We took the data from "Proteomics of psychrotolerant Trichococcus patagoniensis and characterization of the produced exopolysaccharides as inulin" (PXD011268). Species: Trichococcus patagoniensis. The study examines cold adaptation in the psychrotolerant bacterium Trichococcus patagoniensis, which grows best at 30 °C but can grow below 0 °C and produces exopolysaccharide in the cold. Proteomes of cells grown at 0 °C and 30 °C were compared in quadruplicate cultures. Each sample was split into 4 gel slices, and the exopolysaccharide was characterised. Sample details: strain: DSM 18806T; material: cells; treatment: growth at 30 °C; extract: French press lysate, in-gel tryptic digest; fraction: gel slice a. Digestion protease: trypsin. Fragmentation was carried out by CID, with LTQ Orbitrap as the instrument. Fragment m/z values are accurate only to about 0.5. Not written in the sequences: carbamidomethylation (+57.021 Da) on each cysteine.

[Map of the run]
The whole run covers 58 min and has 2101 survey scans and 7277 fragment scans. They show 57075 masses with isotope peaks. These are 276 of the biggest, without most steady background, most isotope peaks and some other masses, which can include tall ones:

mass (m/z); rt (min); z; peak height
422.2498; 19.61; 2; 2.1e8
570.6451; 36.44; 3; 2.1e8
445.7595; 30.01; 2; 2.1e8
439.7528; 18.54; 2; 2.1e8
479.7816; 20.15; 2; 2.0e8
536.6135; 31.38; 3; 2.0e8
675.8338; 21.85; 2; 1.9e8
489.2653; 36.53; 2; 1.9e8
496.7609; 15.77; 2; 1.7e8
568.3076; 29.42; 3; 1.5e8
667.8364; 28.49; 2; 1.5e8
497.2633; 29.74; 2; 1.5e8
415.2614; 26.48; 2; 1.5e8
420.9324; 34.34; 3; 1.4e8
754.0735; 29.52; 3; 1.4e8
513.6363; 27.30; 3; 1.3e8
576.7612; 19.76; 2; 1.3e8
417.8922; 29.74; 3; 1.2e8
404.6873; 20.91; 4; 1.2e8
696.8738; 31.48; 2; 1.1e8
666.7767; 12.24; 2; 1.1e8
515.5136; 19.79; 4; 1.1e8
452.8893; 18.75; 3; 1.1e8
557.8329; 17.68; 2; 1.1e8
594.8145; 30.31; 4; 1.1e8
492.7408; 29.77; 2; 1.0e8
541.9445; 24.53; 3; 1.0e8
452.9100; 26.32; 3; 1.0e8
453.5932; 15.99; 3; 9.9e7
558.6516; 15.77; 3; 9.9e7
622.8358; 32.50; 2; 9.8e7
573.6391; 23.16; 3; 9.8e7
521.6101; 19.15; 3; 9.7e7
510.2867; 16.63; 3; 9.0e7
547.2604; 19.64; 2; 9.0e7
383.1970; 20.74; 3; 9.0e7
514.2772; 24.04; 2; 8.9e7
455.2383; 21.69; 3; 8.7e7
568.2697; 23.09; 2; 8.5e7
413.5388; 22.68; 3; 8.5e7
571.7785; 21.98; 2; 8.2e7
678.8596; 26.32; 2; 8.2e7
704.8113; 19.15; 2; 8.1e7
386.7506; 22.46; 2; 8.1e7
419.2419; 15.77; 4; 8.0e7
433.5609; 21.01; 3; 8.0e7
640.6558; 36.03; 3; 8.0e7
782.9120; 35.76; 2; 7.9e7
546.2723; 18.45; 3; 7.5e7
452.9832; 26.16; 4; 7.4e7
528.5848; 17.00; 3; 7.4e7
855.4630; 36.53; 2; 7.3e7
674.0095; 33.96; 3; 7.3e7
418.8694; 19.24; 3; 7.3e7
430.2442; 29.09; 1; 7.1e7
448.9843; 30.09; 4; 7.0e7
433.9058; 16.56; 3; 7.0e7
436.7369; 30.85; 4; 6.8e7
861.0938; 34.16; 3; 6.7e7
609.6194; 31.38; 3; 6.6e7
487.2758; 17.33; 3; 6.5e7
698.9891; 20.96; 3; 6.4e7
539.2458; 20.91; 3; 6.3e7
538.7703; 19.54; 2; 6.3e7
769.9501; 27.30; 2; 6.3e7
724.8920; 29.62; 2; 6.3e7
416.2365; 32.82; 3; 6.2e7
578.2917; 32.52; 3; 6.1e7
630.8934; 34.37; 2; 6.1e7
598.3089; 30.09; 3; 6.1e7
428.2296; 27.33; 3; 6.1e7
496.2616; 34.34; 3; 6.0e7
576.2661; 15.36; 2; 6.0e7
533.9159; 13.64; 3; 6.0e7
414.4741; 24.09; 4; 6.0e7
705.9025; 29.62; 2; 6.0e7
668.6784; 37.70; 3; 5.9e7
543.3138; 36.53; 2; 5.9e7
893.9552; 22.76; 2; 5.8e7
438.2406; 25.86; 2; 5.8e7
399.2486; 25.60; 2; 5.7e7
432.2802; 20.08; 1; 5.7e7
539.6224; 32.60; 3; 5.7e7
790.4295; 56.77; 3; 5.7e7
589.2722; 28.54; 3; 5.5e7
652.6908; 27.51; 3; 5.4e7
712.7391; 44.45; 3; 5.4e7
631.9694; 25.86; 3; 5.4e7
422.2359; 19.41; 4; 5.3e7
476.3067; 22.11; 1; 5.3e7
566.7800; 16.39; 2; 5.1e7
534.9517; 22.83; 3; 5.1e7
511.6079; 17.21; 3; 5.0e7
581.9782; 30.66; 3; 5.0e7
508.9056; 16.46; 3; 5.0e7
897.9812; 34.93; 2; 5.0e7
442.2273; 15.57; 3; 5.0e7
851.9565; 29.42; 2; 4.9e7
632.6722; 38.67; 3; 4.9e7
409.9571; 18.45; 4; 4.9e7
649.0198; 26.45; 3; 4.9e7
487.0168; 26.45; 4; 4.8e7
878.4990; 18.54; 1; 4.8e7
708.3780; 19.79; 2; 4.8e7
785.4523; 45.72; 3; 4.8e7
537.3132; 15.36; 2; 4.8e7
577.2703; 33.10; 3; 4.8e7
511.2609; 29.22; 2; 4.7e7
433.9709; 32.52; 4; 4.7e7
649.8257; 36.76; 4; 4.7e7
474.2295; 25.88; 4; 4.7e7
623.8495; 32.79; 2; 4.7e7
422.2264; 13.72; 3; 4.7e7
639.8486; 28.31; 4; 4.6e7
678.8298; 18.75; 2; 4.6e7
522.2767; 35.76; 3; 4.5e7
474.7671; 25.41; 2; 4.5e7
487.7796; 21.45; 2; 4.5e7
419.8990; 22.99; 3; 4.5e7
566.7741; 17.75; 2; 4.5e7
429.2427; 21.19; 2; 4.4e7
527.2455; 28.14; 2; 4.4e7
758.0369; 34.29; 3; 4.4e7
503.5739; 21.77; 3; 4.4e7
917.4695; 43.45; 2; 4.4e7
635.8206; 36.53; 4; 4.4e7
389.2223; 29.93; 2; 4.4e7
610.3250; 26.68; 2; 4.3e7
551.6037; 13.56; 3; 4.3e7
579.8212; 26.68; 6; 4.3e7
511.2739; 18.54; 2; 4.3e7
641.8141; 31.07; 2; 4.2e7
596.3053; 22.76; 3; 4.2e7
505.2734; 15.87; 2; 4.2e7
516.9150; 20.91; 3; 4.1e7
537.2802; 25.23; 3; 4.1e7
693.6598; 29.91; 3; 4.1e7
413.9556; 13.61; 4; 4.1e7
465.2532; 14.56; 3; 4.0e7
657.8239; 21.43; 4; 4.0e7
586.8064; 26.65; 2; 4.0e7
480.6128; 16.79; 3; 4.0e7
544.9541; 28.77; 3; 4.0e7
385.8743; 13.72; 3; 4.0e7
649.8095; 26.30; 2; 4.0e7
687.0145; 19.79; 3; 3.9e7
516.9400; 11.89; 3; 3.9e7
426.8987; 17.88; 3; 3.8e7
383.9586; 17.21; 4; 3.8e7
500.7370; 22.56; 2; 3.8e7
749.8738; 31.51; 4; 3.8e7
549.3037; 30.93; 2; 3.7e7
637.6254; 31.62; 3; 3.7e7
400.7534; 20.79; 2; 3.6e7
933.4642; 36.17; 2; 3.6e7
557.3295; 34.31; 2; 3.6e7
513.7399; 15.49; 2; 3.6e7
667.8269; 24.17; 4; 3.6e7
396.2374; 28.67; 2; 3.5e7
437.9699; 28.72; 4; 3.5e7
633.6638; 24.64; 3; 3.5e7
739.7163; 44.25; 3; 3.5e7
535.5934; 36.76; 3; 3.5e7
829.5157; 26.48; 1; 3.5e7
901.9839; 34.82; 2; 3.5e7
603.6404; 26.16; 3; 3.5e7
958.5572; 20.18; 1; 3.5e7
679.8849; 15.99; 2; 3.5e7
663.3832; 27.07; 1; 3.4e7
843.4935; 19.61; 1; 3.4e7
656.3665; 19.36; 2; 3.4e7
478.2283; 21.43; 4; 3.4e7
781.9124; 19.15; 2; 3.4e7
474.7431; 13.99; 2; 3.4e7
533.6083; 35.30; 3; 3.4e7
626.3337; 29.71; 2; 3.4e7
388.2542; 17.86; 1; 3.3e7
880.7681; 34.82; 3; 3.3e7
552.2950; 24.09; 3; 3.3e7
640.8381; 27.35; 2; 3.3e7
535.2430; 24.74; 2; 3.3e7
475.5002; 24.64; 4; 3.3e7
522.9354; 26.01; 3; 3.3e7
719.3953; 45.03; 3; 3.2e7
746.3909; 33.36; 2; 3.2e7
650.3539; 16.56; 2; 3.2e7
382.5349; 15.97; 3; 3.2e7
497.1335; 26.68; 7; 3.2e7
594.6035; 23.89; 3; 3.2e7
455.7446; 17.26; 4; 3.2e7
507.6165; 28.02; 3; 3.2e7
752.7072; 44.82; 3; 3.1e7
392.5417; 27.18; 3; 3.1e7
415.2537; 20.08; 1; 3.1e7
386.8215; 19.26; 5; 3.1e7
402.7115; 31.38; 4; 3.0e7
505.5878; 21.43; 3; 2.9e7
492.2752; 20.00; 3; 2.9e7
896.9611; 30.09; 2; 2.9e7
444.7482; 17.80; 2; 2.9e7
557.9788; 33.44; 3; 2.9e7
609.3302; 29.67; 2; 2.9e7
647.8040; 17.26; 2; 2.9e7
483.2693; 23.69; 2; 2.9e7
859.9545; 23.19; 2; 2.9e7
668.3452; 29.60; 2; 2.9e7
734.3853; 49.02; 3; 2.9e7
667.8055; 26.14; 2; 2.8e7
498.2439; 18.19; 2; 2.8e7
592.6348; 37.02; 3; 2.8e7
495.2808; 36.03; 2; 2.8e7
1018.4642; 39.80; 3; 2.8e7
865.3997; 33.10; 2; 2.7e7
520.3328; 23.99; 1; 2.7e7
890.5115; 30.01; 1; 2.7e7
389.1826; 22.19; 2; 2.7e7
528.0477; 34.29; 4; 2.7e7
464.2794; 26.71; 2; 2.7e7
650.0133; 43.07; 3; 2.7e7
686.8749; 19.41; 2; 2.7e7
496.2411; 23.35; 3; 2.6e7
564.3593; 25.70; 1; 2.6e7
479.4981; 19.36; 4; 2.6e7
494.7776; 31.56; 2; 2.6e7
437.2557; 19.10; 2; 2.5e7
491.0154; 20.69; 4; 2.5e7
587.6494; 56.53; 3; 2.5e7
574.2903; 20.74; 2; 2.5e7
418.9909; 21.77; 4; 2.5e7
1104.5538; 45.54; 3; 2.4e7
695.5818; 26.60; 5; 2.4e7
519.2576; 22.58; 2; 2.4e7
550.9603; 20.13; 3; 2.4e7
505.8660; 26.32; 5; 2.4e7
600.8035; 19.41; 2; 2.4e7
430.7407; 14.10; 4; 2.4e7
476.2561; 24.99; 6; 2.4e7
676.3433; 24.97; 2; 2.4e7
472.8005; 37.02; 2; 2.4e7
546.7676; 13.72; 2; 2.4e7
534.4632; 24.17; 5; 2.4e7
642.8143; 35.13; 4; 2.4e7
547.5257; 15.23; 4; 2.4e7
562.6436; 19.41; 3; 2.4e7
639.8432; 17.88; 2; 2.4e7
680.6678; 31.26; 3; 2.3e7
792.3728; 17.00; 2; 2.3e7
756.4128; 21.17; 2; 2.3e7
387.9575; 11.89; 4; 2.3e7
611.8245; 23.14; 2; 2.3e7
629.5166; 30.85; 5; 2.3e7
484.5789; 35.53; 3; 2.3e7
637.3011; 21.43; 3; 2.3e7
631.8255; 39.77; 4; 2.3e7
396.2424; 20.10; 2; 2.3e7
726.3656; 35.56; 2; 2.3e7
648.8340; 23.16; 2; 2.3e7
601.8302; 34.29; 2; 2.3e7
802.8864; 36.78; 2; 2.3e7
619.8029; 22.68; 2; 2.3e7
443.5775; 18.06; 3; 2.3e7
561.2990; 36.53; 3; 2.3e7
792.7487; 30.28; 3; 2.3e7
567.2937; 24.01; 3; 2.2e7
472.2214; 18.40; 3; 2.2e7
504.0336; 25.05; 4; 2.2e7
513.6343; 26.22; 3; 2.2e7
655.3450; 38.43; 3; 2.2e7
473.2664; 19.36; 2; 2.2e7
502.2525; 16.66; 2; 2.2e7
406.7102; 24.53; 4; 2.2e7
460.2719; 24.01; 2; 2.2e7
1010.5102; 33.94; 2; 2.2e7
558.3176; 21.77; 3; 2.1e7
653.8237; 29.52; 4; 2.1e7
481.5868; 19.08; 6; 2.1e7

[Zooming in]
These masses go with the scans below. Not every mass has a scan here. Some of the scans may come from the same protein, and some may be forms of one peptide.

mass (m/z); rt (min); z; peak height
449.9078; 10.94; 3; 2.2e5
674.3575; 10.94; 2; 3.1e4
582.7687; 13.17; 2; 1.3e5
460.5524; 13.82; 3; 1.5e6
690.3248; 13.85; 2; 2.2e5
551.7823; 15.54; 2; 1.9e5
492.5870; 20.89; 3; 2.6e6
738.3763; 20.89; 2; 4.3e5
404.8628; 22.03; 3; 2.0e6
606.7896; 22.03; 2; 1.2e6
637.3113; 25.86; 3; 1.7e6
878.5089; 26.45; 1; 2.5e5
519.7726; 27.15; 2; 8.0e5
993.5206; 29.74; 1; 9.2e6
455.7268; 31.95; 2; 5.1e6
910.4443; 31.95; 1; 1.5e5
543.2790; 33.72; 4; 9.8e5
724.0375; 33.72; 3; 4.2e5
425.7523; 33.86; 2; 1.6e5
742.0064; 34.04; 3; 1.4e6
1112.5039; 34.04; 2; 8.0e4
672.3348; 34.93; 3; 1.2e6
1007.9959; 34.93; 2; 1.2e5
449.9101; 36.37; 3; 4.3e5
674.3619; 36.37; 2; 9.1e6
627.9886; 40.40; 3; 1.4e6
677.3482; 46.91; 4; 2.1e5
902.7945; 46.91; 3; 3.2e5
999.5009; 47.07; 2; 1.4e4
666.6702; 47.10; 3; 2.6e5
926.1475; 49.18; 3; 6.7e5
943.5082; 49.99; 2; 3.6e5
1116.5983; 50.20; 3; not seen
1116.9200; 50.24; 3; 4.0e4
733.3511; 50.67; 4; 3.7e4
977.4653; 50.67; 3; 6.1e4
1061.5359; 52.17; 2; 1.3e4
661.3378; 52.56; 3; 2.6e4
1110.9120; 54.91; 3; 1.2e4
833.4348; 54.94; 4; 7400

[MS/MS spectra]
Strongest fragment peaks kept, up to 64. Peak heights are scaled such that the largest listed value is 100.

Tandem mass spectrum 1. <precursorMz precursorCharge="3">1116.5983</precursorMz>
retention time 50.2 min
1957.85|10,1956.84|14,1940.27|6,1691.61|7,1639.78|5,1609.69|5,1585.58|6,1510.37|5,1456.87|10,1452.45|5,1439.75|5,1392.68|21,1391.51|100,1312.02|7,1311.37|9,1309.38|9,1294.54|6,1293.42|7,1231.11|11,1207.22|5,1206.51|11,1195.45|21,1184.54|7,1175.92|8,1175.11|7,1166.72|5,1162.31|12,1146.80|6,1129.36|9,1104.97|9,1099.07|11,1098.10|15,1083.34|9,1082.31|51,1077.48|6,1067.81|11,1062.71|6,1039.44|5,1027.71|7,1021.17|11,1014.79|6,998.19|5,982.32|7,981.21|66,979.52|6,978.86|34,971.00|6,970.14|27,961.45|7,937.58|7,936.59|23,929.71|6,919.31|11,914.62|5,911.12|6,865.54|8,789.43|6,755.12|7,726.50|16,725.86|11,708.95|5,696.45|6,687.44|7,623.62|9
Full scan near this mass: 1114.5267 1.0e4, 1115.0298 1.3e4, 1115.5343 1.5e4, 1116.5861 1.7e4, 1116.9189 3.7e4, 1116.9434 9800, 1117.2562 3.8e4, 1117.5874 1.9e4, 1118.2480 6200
ID: QRVWGVPLPIFYAENGEPVITPETIDHAAK
Assignment confidence: 0.99
Could also be: none close
Protein: Isoleucine--tRNA ligase (ileS, A0A2T5IR36)
Labelled peaks:
- 696.45: y13^2
- 726.50: b6
- 755.12: y7
- 789.43: y15^2
- 911.12: y17^2
- 914.62: b16^2
- 919.31: b8-NH3
- 970.14: b17-H2O^2
- 978.86: b17^2
- 981.21: y9
- 982.32: y9 isotope
- 1082.31: y10
- 1083.34: y10 isotope
- 1129.36: b10-NH3
- 1175.11: b21-H2O^2
- 1195.45: y11
- 1206.51: y22^2
- 1293.42: b11
- 1311.37: y24^2
- 1391.51: y13
- 1392.68: y13 isotope
- 1439.75: b12-NH3
- 1456.87: b12
- 1639.78: b14-NH3
- 1691.61: y16
- 1956.84: b17
- 1957.85: b17 isotope

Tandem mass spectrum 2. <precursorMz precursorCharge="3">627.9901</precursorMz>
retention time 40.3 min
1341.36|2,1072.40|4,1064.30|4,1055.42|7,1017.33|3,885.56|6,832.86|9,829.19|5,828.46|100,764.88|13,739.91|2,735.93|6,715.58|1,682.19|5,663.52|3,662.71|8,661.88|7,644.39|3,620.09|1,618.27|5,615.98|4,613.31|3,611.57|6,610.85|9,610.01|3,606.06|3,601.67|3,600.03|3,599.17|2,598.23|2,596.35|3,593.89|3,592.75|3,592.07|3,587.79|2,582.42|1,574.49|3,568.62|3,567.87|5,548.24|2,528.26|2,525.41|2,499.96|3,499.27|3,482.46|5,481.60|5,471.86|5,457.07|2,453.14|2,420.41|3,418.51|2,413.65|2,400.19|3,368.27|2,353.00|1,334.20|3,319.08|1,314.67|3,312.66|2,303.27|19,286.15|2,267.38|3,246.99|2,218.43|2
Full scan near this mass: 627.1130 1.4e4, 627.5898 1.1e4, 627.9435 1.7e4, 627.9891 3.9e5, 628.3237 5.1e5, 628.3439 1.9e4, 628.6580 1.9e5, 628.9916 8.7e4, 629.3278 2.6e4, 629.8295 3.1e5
ID: no reliable match

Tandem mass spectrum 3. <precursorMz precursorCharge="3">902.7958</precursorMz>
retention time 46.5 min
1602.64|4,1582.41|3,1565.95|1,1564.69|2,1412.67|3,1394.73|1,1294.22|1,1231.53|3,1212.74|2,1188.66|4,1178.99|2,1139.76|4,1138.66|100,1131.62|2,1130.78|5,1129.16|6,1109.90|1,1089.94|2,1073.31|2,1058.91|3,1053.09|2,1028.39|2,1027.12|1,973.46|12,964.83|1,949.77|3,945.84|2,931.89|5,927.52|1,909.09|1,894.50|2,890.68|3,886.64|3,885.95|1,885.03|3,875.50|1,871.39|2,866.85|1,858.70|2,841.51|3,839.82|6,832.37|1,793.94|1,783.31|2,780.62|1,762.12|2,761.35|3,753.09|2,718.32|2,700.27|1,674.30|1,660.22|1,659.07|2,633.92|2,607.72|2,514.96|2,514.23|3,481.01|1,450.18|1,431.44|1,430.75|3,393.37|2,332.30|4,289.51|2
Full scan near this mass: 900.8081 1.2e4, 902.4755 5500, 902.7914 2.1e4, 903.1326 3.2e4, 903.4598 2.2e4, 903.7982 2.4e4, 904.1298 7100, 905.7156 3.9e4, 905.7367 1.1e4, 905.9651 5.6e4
ID: SPFVPGWDTHGLPIEQALTNTGVNR
Assignment confidence: 0.99
Could also be: none close
Protein: Isoleucine--tRNA ligase (ileS, A0A2T5IR36)
Labelled peaks:
- 332.30: b3
- 761.35: y7
- 841.51: y23^3
- 973.46: b18^2
- 1138.66: y21^2
- 1412.67: y13

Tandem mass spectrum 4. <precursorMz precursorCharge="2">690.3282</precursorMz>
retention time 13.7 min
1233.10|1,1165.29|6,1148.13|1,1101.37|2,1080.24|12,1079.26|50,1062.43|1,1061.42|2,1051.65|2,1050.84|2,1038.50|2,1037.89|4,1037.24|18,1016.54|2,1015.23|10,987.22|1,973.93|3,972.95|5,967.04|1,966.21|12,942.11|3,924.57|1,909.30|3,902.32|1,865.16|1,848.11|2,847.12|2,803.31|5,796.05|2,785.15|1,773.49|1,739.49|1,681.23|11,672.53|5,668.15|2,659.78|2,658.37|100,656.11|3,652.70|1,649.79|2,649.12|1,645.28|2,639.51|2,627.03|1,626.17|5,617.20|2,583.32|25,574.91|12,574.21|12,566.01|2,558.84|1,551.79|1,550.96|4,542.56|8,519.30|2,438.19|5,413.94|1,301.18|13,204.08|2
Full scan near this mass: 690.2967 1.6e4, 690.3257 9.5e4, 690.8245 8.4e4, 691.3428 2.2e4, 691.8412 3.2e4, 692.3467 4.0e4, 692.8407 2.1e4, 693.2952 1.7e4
ID: TLQAYM(ox)M(ox)AHPGK
Assignment confidence: 0.99
Could also be: none close
Protein: 1,4-alpha-glucan branching enzyme GlgB (glgB, A0A2T5IN37)
Labelled peaks:
- 301.18: y3
- 438.19: y4
- 583.32: y10^2
- 639.51: y11^2
- 656.11: y6
- 681.23: prec-H2O^2
- 803.31: y7
- 942.11: b8
- 966.21: y8
- 967.04: y8 isotope
- 1037.24: y9
- 1079.26: b9
- 1080.24: b9 isotope
- 1165.29: y10

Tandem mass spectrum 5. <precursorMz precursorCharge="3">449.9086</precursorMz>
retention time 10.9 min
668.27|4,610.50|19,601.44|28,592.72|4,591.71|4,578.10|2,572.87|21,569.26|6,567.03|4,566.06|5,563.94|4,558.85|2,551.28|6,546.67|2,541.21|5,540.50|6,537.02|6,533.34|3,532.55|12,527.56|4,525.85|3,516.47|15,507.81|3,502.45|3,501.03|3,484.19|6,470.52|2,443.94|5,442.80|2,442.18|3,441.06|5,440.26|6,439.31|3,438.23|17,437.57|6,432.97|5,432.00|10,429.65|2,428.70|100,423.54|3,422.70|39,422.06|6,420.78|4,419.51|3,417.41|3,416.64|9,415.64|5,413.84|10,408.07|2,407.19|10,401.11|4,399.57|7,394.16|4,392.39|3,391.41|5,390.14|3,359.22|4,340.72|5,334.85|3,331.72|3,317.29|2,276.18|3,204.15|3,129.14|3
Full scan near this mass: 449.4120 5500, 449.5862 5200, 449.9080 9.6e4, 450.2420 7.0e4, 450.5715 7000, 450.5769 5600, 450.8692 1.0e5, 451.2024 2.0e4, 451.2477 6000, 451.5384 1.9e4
ID: M(ox)KM(ox)KETLHLGK
Assignment confidence: 0.99
Could also be: none close
Protein: Isoleucine--tRNA ligase (ileS, A0A2T5IR36)
Labelled peaks:
- 204.15: y2
- 317.29: y3
- 516.47: b8^2
- 551.28: b4
- 572.87: b9^2

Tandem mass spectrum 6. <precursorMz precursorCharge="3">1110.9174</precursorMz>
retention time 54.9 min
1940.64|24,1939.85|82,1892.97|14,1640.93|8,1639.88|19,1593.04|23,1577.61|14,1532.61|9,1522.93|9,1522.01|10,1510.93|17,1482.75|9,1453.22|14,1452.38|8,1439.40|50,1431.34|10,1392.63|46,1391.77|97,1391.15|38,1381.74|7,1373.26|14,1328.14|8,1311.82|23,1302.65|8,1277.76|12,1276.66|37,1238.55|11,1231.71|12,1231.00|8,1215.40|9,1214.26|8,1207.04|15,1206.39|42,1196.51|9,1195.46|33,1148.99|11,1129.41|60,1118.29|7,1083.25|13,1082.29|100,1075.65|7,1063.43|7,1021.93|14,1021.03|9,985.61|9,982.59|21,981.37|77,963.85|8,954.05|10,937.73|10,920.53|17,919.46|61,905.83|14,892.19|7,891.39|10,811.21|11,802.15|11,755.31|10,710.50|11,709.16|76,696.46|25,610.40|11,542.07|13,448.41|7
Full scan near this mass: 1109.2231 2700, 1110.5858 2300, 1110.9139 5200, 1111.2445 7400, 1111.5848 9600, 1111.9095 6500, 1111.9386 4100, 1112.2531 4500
Relative to scan 1, this peptide measures about 17.04 Da lighter. The peaks in common include that scan's y7, y9, y10, y11, y13, y13^2, y22^2 and y24^2. Shifted by that mass, divided by the ion's charge: scan 1's b6 to 709.16, b11 to 1276.66, b12 to 1439.40, b16^2 to 905.83, b17 to 1939.85.
ID: (pyro)-QRVWGVPLPIFYAENGEPVITPETIDHAAK
Assignment confidence: 0.99
Could also be: none close
Protein: Isoleucine--tRNA ligase (ileS, A0A2T5IR36)
Labelled peaks:
- 610.40: b5
- 696.46: y13^2
- 709.16: b6
- 755.31: y7
- 891.39: a8
- 905.83: b16^2
- 919.46: b8
- 920.53: b8 isotope
- 981.37: y9
- 1021.93: y28^3
- 1082.29: y10
- 1083.25: y10 isotope
- 1129.41: b10
- 1148.99: y21-H2O^2
- 1195.46: y11
- 1196.51: y11 isotope
- 1206.39: y22^2
- 1276.66: b11
- 1277.76: b11 isotope
- 1302.65: y24-H2O^2
- 1311.82: y24^2
- 1391.77: y13
- 1392.63: y13 isotope
- 1439.40: b12
- 1453.22: b26^2
- 1482.75: y27^2 or a13
- 1510.93: b13
- 1522.01: b27^2
- 1532.61: y28^2
- 1577.61: y15
- 1593.04: b29^2
- 1639.88: b14
- 1640.93: b14 isotope
- 1939.85: b17

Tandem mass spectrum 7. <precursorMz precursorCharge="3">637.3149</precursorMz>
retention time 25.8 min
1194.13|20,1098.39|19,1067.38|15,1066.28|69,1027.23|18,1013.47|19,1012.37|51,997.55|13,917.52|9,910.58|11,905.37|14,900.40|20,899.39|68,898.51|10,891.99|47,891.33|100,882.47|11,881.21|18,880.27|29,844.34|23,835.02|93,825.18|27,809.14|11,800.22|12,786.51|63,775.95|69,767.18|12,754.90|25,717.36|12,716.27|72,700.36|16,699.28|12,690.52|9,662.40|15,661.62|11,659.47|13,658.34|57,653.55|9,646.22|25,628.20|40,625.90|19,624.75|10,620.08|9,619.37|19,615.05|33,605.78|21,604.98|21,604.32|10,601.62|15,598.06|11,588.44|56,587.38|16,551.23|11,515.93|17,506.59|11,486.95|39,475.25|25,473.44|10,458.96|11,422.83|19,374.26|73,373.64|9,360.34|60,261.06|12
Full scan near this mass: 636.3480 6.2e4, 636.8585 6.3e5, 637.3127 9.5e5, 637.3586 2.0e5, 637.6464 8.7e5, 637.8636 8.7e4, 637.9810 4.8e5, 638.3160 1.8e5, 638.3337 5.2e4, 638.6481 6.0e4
ID: KLCEDYAWKQIDGQR
Assignment confidence: 0.99
Could also be: none close
Protein: Isoleucine--tRNA ligase (ileS, A0A2T5IR36)
Labelled peaks:
- 360.34: y3
- 374.26: a3
- 422.83: y7^2
- 475.25: y4
- 515.93: y8^2
- 551.23: y9^2
- 588.44: y5
- 598.06: b9^2
- 628.20: b5-H2O
- 646.22: b5
- 661.62: b10^2
- 690.52: y11^2
- 699.28: y6-NH3
- 716.27: y6
- 717.36: y6 isotope
- 754.90: y12^2
- 775.95: b12^2
- 809.14: b6
- 835.02: y13^2
- 844.34: y7
- 880.27: b7
- 881.21: b7 isotope
- 891.33: y14^2
- 1066.28: b8
- 1067.38: b8 isotope

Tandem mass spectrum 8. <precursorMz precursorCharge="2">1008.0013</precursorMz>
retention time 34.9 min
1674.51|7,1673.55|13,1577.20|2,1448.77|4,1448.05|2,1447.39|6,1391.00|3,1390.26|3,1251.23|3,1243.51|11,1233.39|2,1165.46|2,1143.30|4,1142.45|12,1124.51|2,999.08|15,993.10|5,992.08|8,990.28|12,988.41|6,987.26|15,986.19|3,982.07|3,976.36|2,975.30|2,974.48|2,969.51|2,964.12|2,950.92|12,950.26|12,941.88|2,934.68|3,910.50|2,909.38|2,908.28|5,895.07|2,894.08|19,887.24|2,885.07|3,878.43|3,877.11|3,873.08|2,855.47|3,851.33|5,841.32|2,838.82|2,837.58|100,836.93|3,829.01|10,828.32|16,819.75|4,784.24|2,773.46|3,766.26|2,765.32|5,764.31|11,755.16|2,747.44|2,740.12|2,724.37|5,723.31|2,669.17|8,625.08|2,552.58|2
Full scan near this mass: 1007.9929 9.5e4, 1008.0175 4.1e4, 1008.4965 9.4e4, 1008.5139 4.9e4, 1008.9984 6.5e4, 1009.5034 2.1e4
ID: DLLPEGFTHPGSPNGTFTK
Assignment confidence: 0.99
Could also be: none close
Protein: Isoleucine--tRNA ligase (ileS, A0A2T5IR36)
Labelled peaks:
- 724.37: y14^2
- 764.31: y7
- 765.32: y7 isotope
- 828.32: y16-H2O^2
- 837.58: y16^2
- 851.33: y8
- 855.47: b8-H2O
- 894.08: y17^2
- 908.28: y9
- 909.38: y9 isotope
- 950.26: y18^2
- 999.08: prec-H2O^2
- 1124.51: y11-H2O
- 1142.45: y11
- 1143.30: y11 isotope
- 1233.39: b12-H2O
- 1243.51: y12
- 1673.55: y16
- 1674.51: y16 isotope

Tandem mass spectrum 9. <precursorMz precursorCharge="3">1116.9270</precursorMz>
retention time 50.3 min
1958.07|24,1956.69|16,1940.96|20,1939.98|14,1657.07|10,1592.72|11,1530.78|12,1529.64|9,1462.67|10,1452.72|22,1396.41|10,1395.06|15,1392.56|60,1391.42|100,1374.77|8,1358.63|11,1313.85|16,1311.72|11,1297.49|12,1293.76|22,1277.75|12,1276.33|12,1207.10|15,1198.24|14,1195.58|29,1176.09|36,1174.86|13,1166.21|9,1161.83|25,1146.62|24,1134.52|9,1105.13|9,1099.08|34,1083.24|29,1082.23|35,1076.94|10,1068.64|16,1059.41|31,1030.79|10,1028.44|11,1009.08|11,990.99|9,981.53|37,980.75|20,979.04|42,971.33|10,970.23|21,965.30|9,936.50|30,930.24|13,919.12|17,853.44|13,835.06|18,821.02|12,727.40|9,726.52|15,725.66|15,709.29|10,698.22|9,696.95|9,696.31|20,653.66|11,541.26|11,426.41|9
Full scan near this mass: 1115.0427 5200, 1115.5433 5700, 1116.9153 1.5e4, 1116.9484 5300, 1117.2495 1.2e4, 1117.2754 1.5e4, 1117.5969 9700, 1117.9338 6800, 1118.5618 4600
Against scan 1, this peptide measures about 0.99 Da heavier. Recurring here: scan 1's b6, b11, b17^2, y9, y10, y11, y13 and y13^2.
ID: QRVWGVPLPIFYAEN(deam)GEPVITPETIDHAAK
Assignment confidence: 0.55
Could also be: QRVWGVPLPIFYAENGEPVITPETIDHAAK as its M+1 isotope - 0.20
The 1 Da shift has two readings: isotope or deamidation.
Protein: Isoleucine--tRNA ligase (ileS, A0A2T5IR36), if the peptide is right
Labelled peaks for the first candidate:
- 426.41: y4
- 541.26: y5
- 696.31: y13^2
- 709.29: b6-NH3
- 726.52: b6
- 727.40: b6 isotope
- 936.50: b8
- 979.04: b17^2
- 981.53: y9
- 1028.44: y19^2 or b18^2
- 1082.23: y10
- 1083.24: y10 isotope
- 1134.52: b20^2
- 1146.62: b10
- 1176.09: b21-H2O^2 or b21-NH3^2
- 1195.58: y11
- 1198.24: y22-H2O^2
- 1207.10: y22^2
- 1293.76: b11
- 1297.49: b23^2
- 1374.77: y13-NH3
- 1391.42: y13
- 1392.56: y13 isotope
- 1462.67: b26^2
- 1530.78: b27^2
- 1939.98: b17-H2O
- 1958.07: b17

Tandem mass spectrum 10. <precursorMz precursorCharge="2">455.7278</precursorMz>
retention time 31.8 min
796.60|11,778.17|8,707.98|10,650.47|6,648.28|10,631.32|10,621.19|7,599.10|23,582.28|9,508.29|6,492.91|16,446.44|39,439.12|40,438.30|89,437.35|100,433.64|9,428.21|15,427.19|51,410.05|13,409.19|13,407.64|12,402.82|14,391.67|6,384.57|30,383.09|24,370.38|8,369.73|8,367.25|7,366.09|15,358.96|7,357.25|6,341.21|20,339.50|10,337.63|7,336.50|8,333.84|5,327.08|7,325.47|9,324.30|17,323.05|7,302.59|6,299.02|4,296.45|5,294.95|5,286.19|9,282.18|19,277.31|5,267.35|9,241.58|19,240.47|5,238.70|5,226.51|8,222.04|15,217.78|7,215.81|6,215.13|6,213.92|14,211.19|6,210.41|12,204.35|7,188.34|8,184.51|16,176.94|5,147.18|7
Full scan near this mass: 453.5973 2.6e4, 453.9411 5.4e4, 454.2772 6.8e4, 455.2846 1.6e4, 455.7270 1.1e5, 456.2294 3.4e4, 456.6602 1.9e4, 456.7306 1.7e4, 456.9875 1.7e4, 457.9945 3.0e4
ID: AMSLADFR
Assignment confidence: 0.90
Could also be: none close
Protein: Isoleucine--tRNA ligase (ileS, A0A2T5IR36)
Labelled peaks:
- 437.35: y3
- 446.44: prec-H2O^2
- 508.29: y4
- 621.19: y5

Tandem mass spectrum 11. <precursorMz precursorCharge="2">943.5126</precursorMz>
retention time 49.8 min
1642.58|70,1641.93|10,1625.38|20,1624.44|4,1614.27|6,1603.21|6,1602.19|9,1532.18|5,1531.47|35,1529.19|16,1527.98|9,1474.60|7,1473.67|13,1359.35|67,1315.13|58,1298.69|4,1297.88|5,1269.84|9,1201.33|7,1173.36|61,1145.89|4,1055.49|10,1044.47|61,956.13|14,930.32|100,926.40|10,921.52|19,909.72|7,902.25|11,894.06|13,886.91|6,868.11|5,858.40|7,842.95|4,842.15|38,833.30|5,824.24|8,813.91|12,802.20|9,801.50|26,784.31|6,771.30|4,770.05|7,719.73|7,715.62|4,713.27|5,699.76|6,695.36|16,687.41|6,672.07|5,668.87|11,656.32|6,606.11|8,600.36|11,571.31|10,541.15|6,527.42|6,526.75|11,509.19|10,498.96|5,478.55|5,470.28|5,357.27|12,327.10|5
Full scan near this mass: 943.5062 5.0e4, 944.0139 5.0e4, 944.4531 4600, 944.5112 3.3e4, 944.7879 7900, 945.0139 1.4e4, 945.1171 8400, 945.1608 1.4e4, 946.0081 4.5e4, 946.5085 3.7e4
ID: LGIAGDWENPYVTLLPK
Assignment confidence: 0.99
Could also be: none close
Protein: Isoleucine--tRNA ligase (ileS, A0A2T5IR36)
Labelled peaks:
- 327.10: a4
- 470.28: y4
- 498.96: a6
- 509.19: b6-H2O
- 571.31: y5
- 695.36: b7-H2O
- 713.27: b7
- 801.50: y14^2
- 824.24: b8-H2O
- 833.30: y7
- 842.15: b8
- 842.95: b8 isotope
- 858.40: y15^2
- 886.91: y16^2
- 930.32: y8
- 956.13: b9
- 1044.47: y9
- 1173.36: y10
- 1359.35: y11
- 1531.47: y13
- 1624.44: b15-H2O
- 1642.58: b15

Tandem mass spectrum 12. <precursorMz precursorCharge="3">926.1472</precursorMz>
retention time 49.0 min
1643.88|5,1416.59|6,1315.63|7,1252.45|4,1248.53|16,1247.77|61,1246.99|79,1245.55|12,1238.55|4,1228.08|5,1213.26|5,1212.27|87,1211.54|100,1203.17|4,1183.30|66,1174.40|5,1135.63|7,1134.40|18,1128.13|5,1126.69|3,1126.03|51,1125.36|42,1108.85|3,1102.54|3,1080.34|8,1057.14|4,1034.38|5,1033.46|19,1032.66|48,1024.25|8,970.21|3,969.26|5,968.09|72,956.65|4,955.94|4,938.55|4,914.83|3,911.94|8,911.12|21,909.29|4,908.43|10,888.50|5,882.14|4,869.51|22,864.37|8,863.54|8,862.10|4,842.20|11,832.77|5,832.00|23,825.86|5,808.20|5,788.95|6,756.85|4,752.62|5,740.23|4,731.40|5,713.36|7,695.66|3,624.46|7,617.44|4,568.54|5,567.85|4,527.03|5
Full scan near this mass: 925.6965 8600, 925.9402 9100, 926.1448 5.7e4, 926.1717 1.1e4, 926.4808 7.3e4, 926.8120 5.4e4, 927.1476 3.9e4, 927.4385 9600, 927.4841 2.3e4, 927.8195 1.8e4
Relative to scan 11, the neutral mass is about 890.41 Da heavier. Shared peaks include that scan's b7 and b8. Moved by the same mass, divided by the ion's charge: scan 11's y14^2 to 1246.99 (y21^2 here).
ID: LGIAGDWENPYVTLLPKYEEAEIR
Assignment confidence: 0.99
Could also be: none close
Protein: Isoleucine--tRNA ligase (ileS, A0A2T5IR36)
Labelled peaks:
- 567.85: y9^2
- 713.36: b7
- 731.40: y12^2
- 832.00: y21^3
- 842.20: b8
- 863.54: y22-H2O^3
- 869.51: y22^3
- 911.12: y15^2
- 968.09: y16^2
- 1032.66: y17^2
- 1080.34: b19^2
- 1126.03: y18^2
- 1134.40: y9
- 1183.30: y19^2
- 1211.54: y20^2
- 1245.55: b22^2
- 1246.99: y21^2
- 1315.63: b12
- 1416.59: b13

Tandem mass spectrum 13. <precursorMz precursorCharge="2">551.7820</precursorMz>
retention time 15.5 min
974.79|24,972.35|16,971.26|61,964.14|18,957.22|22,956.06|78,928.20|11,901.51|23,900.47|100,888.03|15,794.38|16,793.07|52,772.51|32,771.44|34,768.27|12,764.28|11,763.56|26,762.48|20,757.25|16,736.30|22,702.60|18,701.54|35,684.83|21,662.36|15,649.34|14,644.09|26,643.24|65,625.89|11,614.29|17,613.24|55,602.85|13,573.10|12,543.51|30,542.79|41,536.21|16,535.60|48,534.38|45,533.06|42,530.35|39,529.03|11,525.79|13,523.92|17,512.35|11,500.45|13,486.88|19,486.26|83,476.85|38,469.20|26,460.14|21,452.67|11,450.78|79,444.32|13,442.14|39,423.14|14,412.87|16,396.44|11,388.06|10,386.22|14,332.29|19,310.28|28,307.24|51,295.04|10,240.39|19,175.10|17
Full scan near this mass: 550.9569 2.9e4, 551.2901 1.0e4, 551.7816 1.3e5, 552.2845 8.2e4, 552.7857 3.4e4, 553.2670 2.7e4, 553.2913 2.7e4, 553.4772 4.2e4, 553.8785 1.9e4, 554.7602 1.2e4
ID: MAEKGYIYK
Assignment confidence: 0.99
Could also be: none close
Protein: Isoleucine--tRNA ligase (ileS, A0A2T5IR36)
Labelled peaks:
- 175.10: a2
- 310.28: y2
- 386.22: y6^2
- 423.14: y3
- 450.78: y7^2
- 460.14: b4
- 486.26: y8^2
- 542.79: prec-H2O^2
- 643.24: y5
- 644.09: y5 isotope
- 771.44: y6
- 900.47: y7
- 901.51: y7 isotope
- 971.26: y8
- 972.35: y8 isotope

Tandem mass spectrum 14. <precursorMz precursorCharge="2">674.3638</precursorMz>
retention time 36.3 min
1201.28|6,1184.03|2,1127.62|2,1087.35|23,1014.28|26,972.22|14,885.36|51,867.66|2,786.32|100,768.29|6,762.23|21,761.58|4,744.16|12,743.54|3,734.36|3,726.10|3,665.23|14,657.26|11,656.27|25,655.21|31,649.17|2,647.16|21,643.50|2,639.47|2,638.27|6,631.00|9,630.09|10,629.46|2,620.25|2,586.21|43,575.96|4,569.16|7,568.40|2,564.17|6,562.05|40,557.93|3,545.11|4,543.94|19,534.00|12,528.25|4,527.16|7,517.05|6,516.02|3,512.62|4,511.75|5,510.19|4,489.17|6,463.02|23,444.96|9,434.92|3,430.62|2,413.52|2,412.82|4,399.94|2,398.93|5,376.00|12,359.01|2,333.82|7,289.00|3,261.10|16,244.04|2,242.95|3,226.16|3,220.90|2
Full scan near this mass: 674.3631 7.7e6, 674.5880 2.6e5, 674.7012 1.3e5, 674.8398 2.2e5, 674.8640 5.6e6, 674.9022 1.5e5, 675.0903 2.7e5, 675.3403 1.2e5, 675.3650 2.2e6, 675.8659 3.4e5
ID: YGLEVLSPIDNK
Assignment confidence: 0.99
Could also be: none close
Protein: Isoleucine--tRNA ligase (ileS, A0A2T5IR36)
Labelled peaks:
- 220.90: b2
- 242.95: y2-H2O
- 261.10: y2
- 333.82: b3
- 359.01: y3-NH3
- 376.00: y3
- 444.96: b4-H2O
- 463.02: b4
- 489.17: y4
- 534.00: a5
- 543.94: b5-H2O
- 545.11: b5-H2O isotope
- 562.05: b5
- 564.17: y10^2
- 569.16: y5-NH3
- 586.21: y5
- 647.16: a6
- 665.23: prec-H2O^2
- 744.16: b7-H2O
- 762.23: b7
- 768.29: y7-H2O
- 786.32: y7
- 885.36: y8
- 972.22: b9
- 1014.28: y9
- 1087.35: b10
- 1127.62: y10
- 1201.28: b11

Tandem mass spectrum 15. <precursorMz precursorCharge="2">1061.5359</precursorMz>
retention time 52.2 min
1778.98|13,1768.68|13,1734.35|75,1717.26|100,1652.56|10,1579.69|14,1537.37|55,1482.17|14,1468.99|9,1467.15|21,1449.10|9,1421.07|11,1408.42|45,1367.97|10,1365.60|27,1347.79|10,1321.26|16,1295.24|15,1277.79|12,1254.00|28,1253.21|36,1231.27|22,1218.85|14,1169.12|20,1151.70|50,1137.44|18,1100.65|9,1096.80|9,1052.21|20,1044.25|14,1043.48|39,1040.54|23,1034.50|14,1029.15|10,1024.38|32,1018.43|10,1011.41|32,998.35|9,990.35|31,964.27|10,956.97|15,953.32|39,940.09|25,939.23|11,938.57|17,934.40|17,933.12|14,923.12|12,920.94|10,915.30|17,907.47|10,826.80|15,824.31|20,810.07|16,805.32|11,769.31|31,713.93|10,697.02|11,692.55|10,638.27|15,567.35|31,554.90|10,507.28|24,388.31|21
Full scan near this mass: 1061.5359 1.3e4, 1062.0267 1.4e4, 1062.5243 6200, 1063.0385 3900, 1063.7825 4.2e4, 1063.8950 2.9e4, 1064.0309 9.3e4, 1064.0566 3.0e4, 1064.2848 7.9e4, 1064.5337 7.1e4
ID: QDILDEIENVEWLHPSGK
Assignment confidence: 0.99
Could also be: none close
Protein: Isoleucine--tRNA ligase (ileS, A0A2T5IR36)
Labelled peaks:
- 638.27: y6
- 697.02: b6-NH3
- 713.93: b6
- 769.31: y13^2
- 810.07: b7-NH3
- 824.31: y7
- 826.80: y14^2
- 939.23: b8-NH3
- 953.32: y8
- 1169.12: b10
- 1295.24: y11
- 1408.42: y12
- 1537.37: y13
- 1652.56: y14
- 1734.35: b14

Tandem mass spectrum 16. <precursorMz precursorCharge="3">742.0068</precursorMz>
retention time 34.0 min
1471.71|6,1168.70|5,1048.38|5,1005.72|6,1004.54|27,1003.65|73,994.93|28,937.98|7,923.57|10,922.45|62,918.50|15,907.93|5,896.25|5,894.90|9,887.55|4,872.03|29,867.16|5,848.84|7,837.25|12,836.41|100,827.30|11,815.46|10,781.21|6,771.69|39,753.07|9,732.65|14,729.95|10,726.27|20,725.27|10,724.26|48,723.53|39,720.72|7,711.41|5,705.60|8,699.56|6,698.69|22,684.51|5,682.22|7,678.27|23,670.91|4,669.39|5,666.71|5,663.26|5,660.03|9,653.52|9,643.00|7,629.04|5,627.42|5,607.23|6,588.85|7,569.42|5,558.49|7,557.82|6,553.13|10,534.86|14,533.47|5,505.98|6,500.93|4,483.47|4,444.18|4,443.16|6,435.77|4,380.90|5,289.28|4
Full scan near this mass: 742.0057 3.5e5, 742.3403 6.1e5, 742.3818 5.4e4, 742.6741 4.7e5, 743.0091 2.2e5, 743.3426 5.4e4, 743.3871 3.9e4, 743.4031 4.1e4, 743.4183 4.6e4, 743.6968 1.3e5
ID: GCYTAEAPGFEGVFYDKANK
Assignment confidence: 0.90
Could also be: none close
Protein: Isoleucine--tRNA ligase (ileS, A0A2T5IR36)
Labelled peaks:
- 553.13: b5
- 682.22: b6
- 753.07: b7
- 771.69: y14^2
- 827.30: y15-H2O^2
- 836.41: y15^2
- 872.03: y16^2
- 922.45: y17^2
- 937.98: b17-H2O^2
- 994.93: y18-H2O^2
- 1003.65: y18^2
- 1471.71: y13

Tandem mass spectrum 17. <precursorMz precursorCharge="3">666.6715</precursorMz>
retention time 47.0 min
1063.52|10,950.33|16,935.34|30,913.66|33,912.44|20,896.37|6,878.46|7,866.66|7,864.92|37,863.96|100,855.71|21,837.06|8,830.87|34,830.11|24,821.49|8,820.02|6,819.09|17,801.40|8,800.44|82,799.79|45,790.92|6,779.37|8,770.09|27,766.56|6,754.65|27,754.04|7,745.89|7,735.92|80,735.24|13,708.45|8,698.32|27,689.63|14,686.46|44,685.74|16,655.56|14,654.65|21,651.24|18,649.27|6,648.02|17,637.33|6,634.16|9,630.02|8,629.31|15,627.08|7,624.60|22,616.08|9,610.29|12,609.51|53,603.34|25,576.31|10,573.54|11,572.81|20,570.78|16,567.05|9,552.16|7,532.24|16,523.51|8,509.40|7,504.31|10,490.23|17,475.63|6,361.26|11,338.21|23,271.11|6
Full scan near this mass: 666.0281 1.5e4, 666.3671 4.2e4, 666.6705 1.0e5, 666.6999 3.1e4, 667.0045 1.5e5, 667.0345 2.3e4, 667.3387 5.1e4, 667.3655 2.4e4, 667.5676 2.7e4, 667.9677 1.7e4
ID: KLNFM(ox)GNEIGQFLEWR
Assignment confidence: 0.99
Could also be: none close
Protein: 1,4-alpha-glucan branching enzyme GlgB (glgB, A0A2T5IN37)
Labelled peaks:
- 338.21: b3-H2O
- 361.26: y2
- 475.63: b8^2
- 490.23: y3
- 532.24: b9^2
- 603.34: y4
- 637.33: y10-H2O^2
- 698.32: b12^2
- 745.89: b13-H2O^2
- 821.49: b7
- 878.46: y6
- 912.44: b15^2
- 935.34: y7 or y15^2
- 950.33: b8
- 1063.52: b9

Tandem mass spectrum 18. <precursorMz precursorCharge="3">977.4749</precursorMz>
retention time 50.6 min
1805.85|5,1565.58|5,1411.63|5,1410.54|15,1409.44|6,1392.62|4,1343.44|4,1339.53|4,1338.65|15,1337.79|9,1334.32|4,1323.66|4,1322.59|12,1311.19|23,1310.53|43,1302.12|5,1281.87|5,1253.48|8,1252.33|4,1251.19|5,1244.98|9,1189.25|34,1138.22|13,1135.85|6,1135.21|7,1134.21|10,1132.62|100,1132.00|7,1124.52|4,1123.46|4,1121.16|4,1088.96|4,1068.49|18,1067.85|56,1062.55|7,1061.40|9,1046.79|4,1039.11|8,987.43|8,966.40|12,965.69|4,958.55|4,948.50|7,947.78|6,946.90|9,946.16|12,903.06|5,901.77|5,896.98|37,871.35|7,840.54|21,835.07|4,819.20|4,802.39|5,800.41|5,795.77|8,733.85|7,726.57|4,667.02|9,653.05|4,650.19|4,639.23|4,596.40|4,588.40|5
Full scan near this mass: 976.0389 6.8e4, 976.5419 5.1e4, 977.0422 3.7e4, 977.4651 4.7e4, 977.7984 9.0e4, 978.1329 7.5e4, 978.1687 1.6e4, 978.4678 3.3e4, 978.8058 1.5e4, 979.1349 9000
ID: FYDQIEWGVLNNEFNPEFQHYIK
Assignment confidence: 0.99
Could also be: none close
Protein: 1,4-alpha-glucan branching enzyme GlgB (glgB, A0A2T5IN37)
Labelled peaks:
- 667.02: b5
- 795.77: b13-H2O^2
- 835.07: y6
- 840.54: y13^2
- 896.98: y14^2
- 946.90: y15^2
- 966.40: y16-NH3^2 or y16-H2O^2
- 1039.11: b8
- 1061.40: y8
- 1062.55: y8 isotope
- 1067.85: y17^2
- 1121.16: b9-NH3
- 1132.62: y18^2
- 1138.22: b9
- 1189.25: y19^2
- 1251.19: b10
- 1252.33: b10 isotope
- 1310.53: y21^2
- 1322.59: y10
- 1323.66: y10 isotope
- 1565.58: y12

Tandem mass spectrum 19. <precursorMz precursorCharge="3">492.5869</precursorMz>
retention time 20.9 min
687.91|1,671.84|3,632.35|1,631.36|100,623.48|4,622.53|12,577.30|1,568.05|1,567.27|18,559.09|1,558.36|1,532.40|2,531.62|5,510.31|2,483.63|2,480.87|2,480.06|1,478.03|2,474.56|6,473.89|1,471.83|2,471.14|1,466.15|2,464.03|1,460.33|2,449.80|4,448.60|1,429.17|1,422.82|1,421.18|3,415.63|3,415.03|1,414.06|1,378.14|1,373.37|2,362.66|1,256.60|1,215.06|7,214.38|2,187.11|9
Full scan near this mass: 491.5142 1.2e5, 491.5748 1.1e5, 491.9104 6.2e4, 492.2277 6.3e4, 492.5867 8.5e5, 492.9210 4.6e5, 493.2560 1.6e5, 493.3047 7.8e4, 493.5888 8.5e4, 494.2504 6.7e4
ID: TLQAYMMAHPGKK
Assignment confidence: 0.99
Could also be: none close
Protein: 1,4-alpha-glucan branching enzyme GlgB (glgB, A0A2T5IN37)
Labelled peaks:
- 187.11: a2
- 215.06: b2
- 531.62: y9^2
- 567.27: y10^2
- 622.53: y11-H2O^2
- 631.36: y11^2

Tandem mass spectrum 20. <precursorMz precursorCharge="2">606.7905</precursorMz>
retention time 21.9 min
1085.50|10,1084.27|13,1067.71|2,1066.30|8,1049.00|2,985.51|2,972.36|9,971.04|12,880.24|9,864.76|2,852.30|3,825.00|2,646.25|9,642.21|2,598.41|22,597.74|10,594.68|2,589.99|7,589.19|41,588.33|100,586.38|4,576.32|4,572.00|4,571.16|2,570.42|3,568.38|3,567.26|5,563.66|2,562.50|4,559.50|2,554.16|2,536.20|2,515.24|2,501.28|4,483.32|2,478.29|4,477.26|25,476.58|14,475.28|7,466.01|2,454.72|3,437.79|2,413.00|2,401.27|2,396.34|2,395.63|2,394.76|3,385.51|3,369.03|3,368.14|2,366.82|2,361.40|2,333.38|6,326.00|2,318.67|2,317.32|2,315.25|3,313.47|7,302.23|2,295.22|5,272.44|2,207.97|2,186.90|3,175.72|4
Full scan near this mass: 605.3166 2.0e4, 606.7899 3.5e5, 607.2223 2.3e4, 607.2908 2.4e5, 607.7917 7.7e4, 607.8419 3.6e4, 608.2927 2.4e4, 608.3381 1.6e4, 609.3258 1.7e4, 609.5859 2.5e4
Against scan 7, the neutral mass is about 697.36 Da lighter. Recurring here: that scan's b5, b7 and b8.
ID: KLCEDYAWK
Assignment confidence: 0.95
Could also be: none close
Protein: Isoleucine--tRNA ligase (ileS, A0A2T5IR36)
Labelled peaks:
- 477.26: y7-H2O^2
- 567.26: y4
- 597.74: prec-H2O^2
- 646.25: b5
- 852.30: a7
- 880.24: b7
- 971.04: y7
- 1066.30: b8
- 1084.27: y8

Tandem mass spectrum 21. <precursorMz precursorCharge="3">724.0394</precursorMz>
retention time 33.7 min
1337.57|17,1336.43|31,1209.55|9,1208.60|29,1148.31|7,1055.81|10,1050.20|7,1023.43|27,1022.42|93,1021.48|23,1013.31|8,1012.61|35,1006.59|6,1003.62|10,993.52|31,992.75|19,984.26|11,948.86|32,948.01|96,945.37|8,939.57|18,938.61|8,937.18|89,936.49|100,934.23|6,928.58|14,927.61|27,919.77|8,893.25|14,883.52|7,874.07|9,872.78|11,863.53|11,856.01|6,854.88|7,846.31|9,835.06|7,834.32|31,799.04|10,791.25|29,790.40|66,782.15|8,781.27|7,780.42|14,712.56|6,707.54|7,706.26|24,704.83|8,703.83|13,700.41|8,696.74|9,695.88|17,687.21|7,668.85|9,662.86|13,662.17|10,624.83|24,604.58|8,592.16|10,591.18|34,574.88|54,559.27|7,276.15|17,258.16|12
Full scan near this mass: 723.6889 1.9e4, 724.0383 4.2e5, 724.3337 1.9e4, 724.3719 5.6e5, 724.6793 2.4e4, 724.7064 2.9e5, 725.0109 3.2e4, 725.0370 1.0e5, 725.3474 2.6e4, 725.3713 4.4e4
ID: ANLPVRELEWQKDWEEK
Assignment confidence: 0.99
Could also be: none close
Protein: Isoleucine--tRNA ligase (ileS, A0A2T5IR36)
Labelled peaks:
- 258.16: y2-H2O
- 276.15: y2
- 559.27: y12^3
- 574.88: y8^2
- 591.18: y4
- 592.16: y4 isotope
- 624.83: y14^3
- 668.85: b11^2
- 695.88: y10^2
- 700.41: y16^3
- 706.26: y5
- 780.42: b7
- 781.27: b7 isotope
- 790.40: b13^2
- 834.32: y6
- 883.52: b14^2
- 927.61: y14-H2O^2
- 936.49: y14^2
- 945.37: y7-NH3
- 948.01: b15^2
- 1003.62: b16-H2O^2
- 1012.61: b16^2
- 1022.42: b9
- 1023.43: b9 isotope
- 1050.20: y16^2
- 1208.60: b10
- 1209.55: b10 isotope

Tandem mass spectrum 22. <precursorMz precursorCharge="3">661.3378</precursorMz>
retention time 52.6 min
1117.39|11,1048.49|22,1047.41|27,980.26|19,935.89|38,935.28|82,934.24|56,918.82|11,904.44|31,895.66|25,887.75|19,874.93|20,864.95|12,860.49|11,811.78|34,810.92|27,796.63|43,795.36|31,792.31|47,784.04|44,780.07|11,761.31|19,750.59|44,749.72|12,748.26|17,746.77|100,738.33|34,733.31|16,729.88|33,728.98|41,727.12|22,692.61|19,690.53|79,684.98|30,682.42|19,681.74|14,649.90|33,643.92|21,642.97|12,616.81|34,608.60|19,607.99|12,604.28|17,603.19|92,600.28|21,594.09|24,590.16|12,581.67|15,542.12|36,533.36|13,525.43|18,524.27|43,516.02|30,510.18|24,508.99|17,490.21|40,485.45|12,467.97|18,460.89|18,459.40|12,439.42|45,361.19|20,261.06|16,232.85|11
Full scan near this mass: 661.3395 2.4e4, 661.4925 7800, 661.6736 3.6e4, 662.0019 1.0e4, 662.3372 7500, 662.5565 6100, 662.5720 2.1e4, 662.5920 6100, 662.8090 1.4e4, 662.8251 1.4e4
Against scan 17, this peptide measures about 16.00 Da lighter. The peaks in common include that scan's y2, y3 and y4. Shifted by that mass, divided by the ion's charge: scan 17's b8 to 934.24, b9 to 1047.41, b9^2 to 524.27, b12^2 to 690.53, b15^2 to 904.44.
ID: KLNFMGNEIGQFLEWR
Assignment confidence: 0.99
Could also be: none close
Protein: 1,4-alpha-glucan branching enzyme GlgB (glgB, A0A2T5IN37)
Labelled peaks:
- 361.19: y2
- 490.21: y3
- 524.27: b9^2
- 603.19: y4
- 604.28: y4 isotope
- 616.81: b11^2
- 690.53: b12^2
- 733.31: y5-NH3
- 746.77: b13^2
- 811.78: b14^2
- 904.44: b15^2
- 934.24: b8
- 935.28: y7
- 1047.41: b9

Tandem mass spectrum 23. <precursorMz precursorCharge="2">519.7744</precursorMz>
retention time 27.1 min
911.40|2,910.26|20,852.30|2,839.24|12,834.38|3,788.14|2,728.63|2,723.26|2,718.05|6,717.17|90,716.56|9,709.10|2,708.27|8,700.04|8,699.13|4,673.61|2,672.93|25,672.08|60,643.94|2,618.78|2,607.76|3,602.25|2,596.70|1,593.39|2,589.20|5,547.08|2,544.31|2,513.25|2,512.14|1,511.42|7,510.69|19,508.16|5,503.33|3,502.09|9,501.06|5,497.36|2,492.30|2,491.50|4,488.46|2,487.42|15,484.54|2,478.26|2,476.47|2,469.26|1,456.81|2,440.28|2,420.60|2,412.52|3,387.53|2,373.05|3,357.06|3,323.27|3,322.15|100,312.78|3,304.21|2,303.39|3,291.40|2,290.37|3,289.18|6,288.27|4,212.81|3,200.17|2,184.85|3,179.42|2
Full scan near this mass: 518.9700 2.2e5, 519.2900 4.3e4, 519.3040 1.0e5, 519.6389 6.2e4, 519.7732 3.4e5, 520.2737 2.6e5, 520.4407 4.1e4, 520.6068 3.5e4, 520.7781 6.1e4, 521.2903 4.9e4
ID: KAMSLADFR
Assignment confidence: 0.99
Could also be: none close
Protein: Isoleucine--tRNA ligase (ileS, A0A2T5IR36)
Labelled peaks:
- 322.15: y2
- 508.16: y4
- 510.69: prec-H2O^2
- 699.13: b7-H2O
- 700.04: b7-NH3
- 708.27: y6
- 709.10: y6 isotope
- 717.17: b7
- 718.05: b7 isotope
- 839.24: y7
- 910.26: y8
- 911.40: y8 isotope

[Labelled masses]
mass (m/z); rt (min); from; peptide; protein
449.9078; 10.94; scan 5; M(ox)KM(ox)KETLHLGK; ileS
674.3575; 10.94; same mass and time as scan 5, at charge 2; M(ox)KM(ox)KETLHLGK; ileS
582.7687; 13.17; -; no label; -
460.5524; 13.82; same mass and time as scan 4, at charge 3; TLQAYM(ox)M(ox)AHPGK; glgB
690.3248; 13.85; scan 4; TLQAYM(ox)M(ox)AHPGK; glgB
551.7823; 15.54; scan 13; MAEKGYIYK; ileS
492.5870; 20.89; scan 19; TLQAYMMAHPGKK; glgB
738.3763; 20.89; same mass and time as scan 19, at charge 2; TLQAYMMAHPGKK; glgB
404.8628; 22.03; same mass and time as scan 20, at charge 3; KLCEDYAWK; ileS
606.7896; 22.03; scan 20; KLCEDYAWK; ileS
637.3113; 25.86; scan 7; KLCEDYAWKQIDGQR; ileS
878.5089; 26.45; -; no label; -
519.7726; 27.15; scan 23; KAMSLADFR; ileS
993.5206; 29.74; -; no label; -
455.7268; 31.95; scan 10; AMSLADFR; ileS
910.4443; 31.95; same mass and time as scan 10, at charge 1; AMSLADFR; ileS
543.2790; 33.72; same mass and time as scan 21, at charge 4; ANLPVRELEWQKDWEEK; ileS
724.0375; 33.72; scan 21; ANLPVRELEWQKDWEEK; ileS
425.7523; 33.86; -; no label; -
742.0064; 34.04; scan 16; GCYTAEAPGFEGVFYDKANK; ileS
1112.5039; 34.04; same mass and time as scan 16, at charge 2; GCYTAEAPGFEGVFYDKANK; ileS
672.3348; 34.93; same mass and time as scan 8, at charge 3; DLLPEGFTHPGSPNGTFTK; ileS
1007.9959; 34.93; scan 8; DLLPEGFTHPGSPNGTFTK; ileS
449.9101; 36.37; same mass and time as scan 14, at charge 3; YGLEVLSPIDNK; ileS
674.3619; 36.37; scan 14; YGLEVLSPIDNK; ileS
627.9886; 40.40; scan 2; no label; -
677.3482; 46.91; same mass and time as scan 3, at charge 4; SPFVPGWDTHGLPIEQALTNTGVNR; ileS
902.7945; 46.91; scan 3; SPFVPGWDTHGLPIEQALTNTGVNR; ileS
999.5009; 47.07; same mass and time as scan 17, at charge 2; KLNFM(ox)GNEIGQFLEWR; glgB
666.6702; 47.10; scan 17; KLNFM(ox)GNEIGQFLEWR; glgB
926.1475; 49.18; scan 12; LGIAGDWENPYVTLLPKYEEAEIR; ileS
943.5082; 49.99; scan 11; LGIAGDWENPYVTLLPK; ileS
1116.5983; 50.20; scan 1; QRVWGVPLPIFYAENGEPVITPETIDHAAK; ileS
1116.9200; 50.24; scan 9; QRVWGVPLPIFYAEN(deam)GEPVITPETIDHAAK (uncertain); ileS, if the peptide is right
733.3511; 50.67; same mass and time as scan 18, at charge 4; FYDQIEWGVLNNEFNPEFQHYIK; glgB
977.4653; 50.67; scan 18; FYDQIEWGVLNNEFNPEFQHYIK; glgB
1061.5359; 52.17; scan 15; QDILDEIENVEWLHPSGK; ileS
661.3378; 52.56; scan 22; KLNFMGNEIGQFLEWR; glgB
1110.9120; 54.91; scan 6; (pyro)-QRVWGVPLPIFYAENGEPVITPETIDHAAK; ileS
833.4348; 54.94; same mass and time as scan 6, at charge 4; (pyro)-QRVWGVPLPIFYAENGEPVITPETIDHAAK; ileS

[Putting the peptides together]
- Scans 1, 3, 5, 6, 7, 8, 10, 11, 12, 13, 14, 15, 16, 20, 21 and 23: 15 peptides of Isoleucine--tRNA ligase (ileS, A0A2T5IR36). These scans cover residues 1-11, 18-34, 88-136, 142-165, 170-178, 339-370, 419-436, 454-483 and 500-518 of its 926 residues. Scan 9 may belong here too.
- Scans 4, 17, 18, 19 and 22: 4 peptides of 1,4-alpha-glucan branching enzyme GlgB (glgB, A0A2T5IN37). These scans cover residues 456-506 of its 636 residues.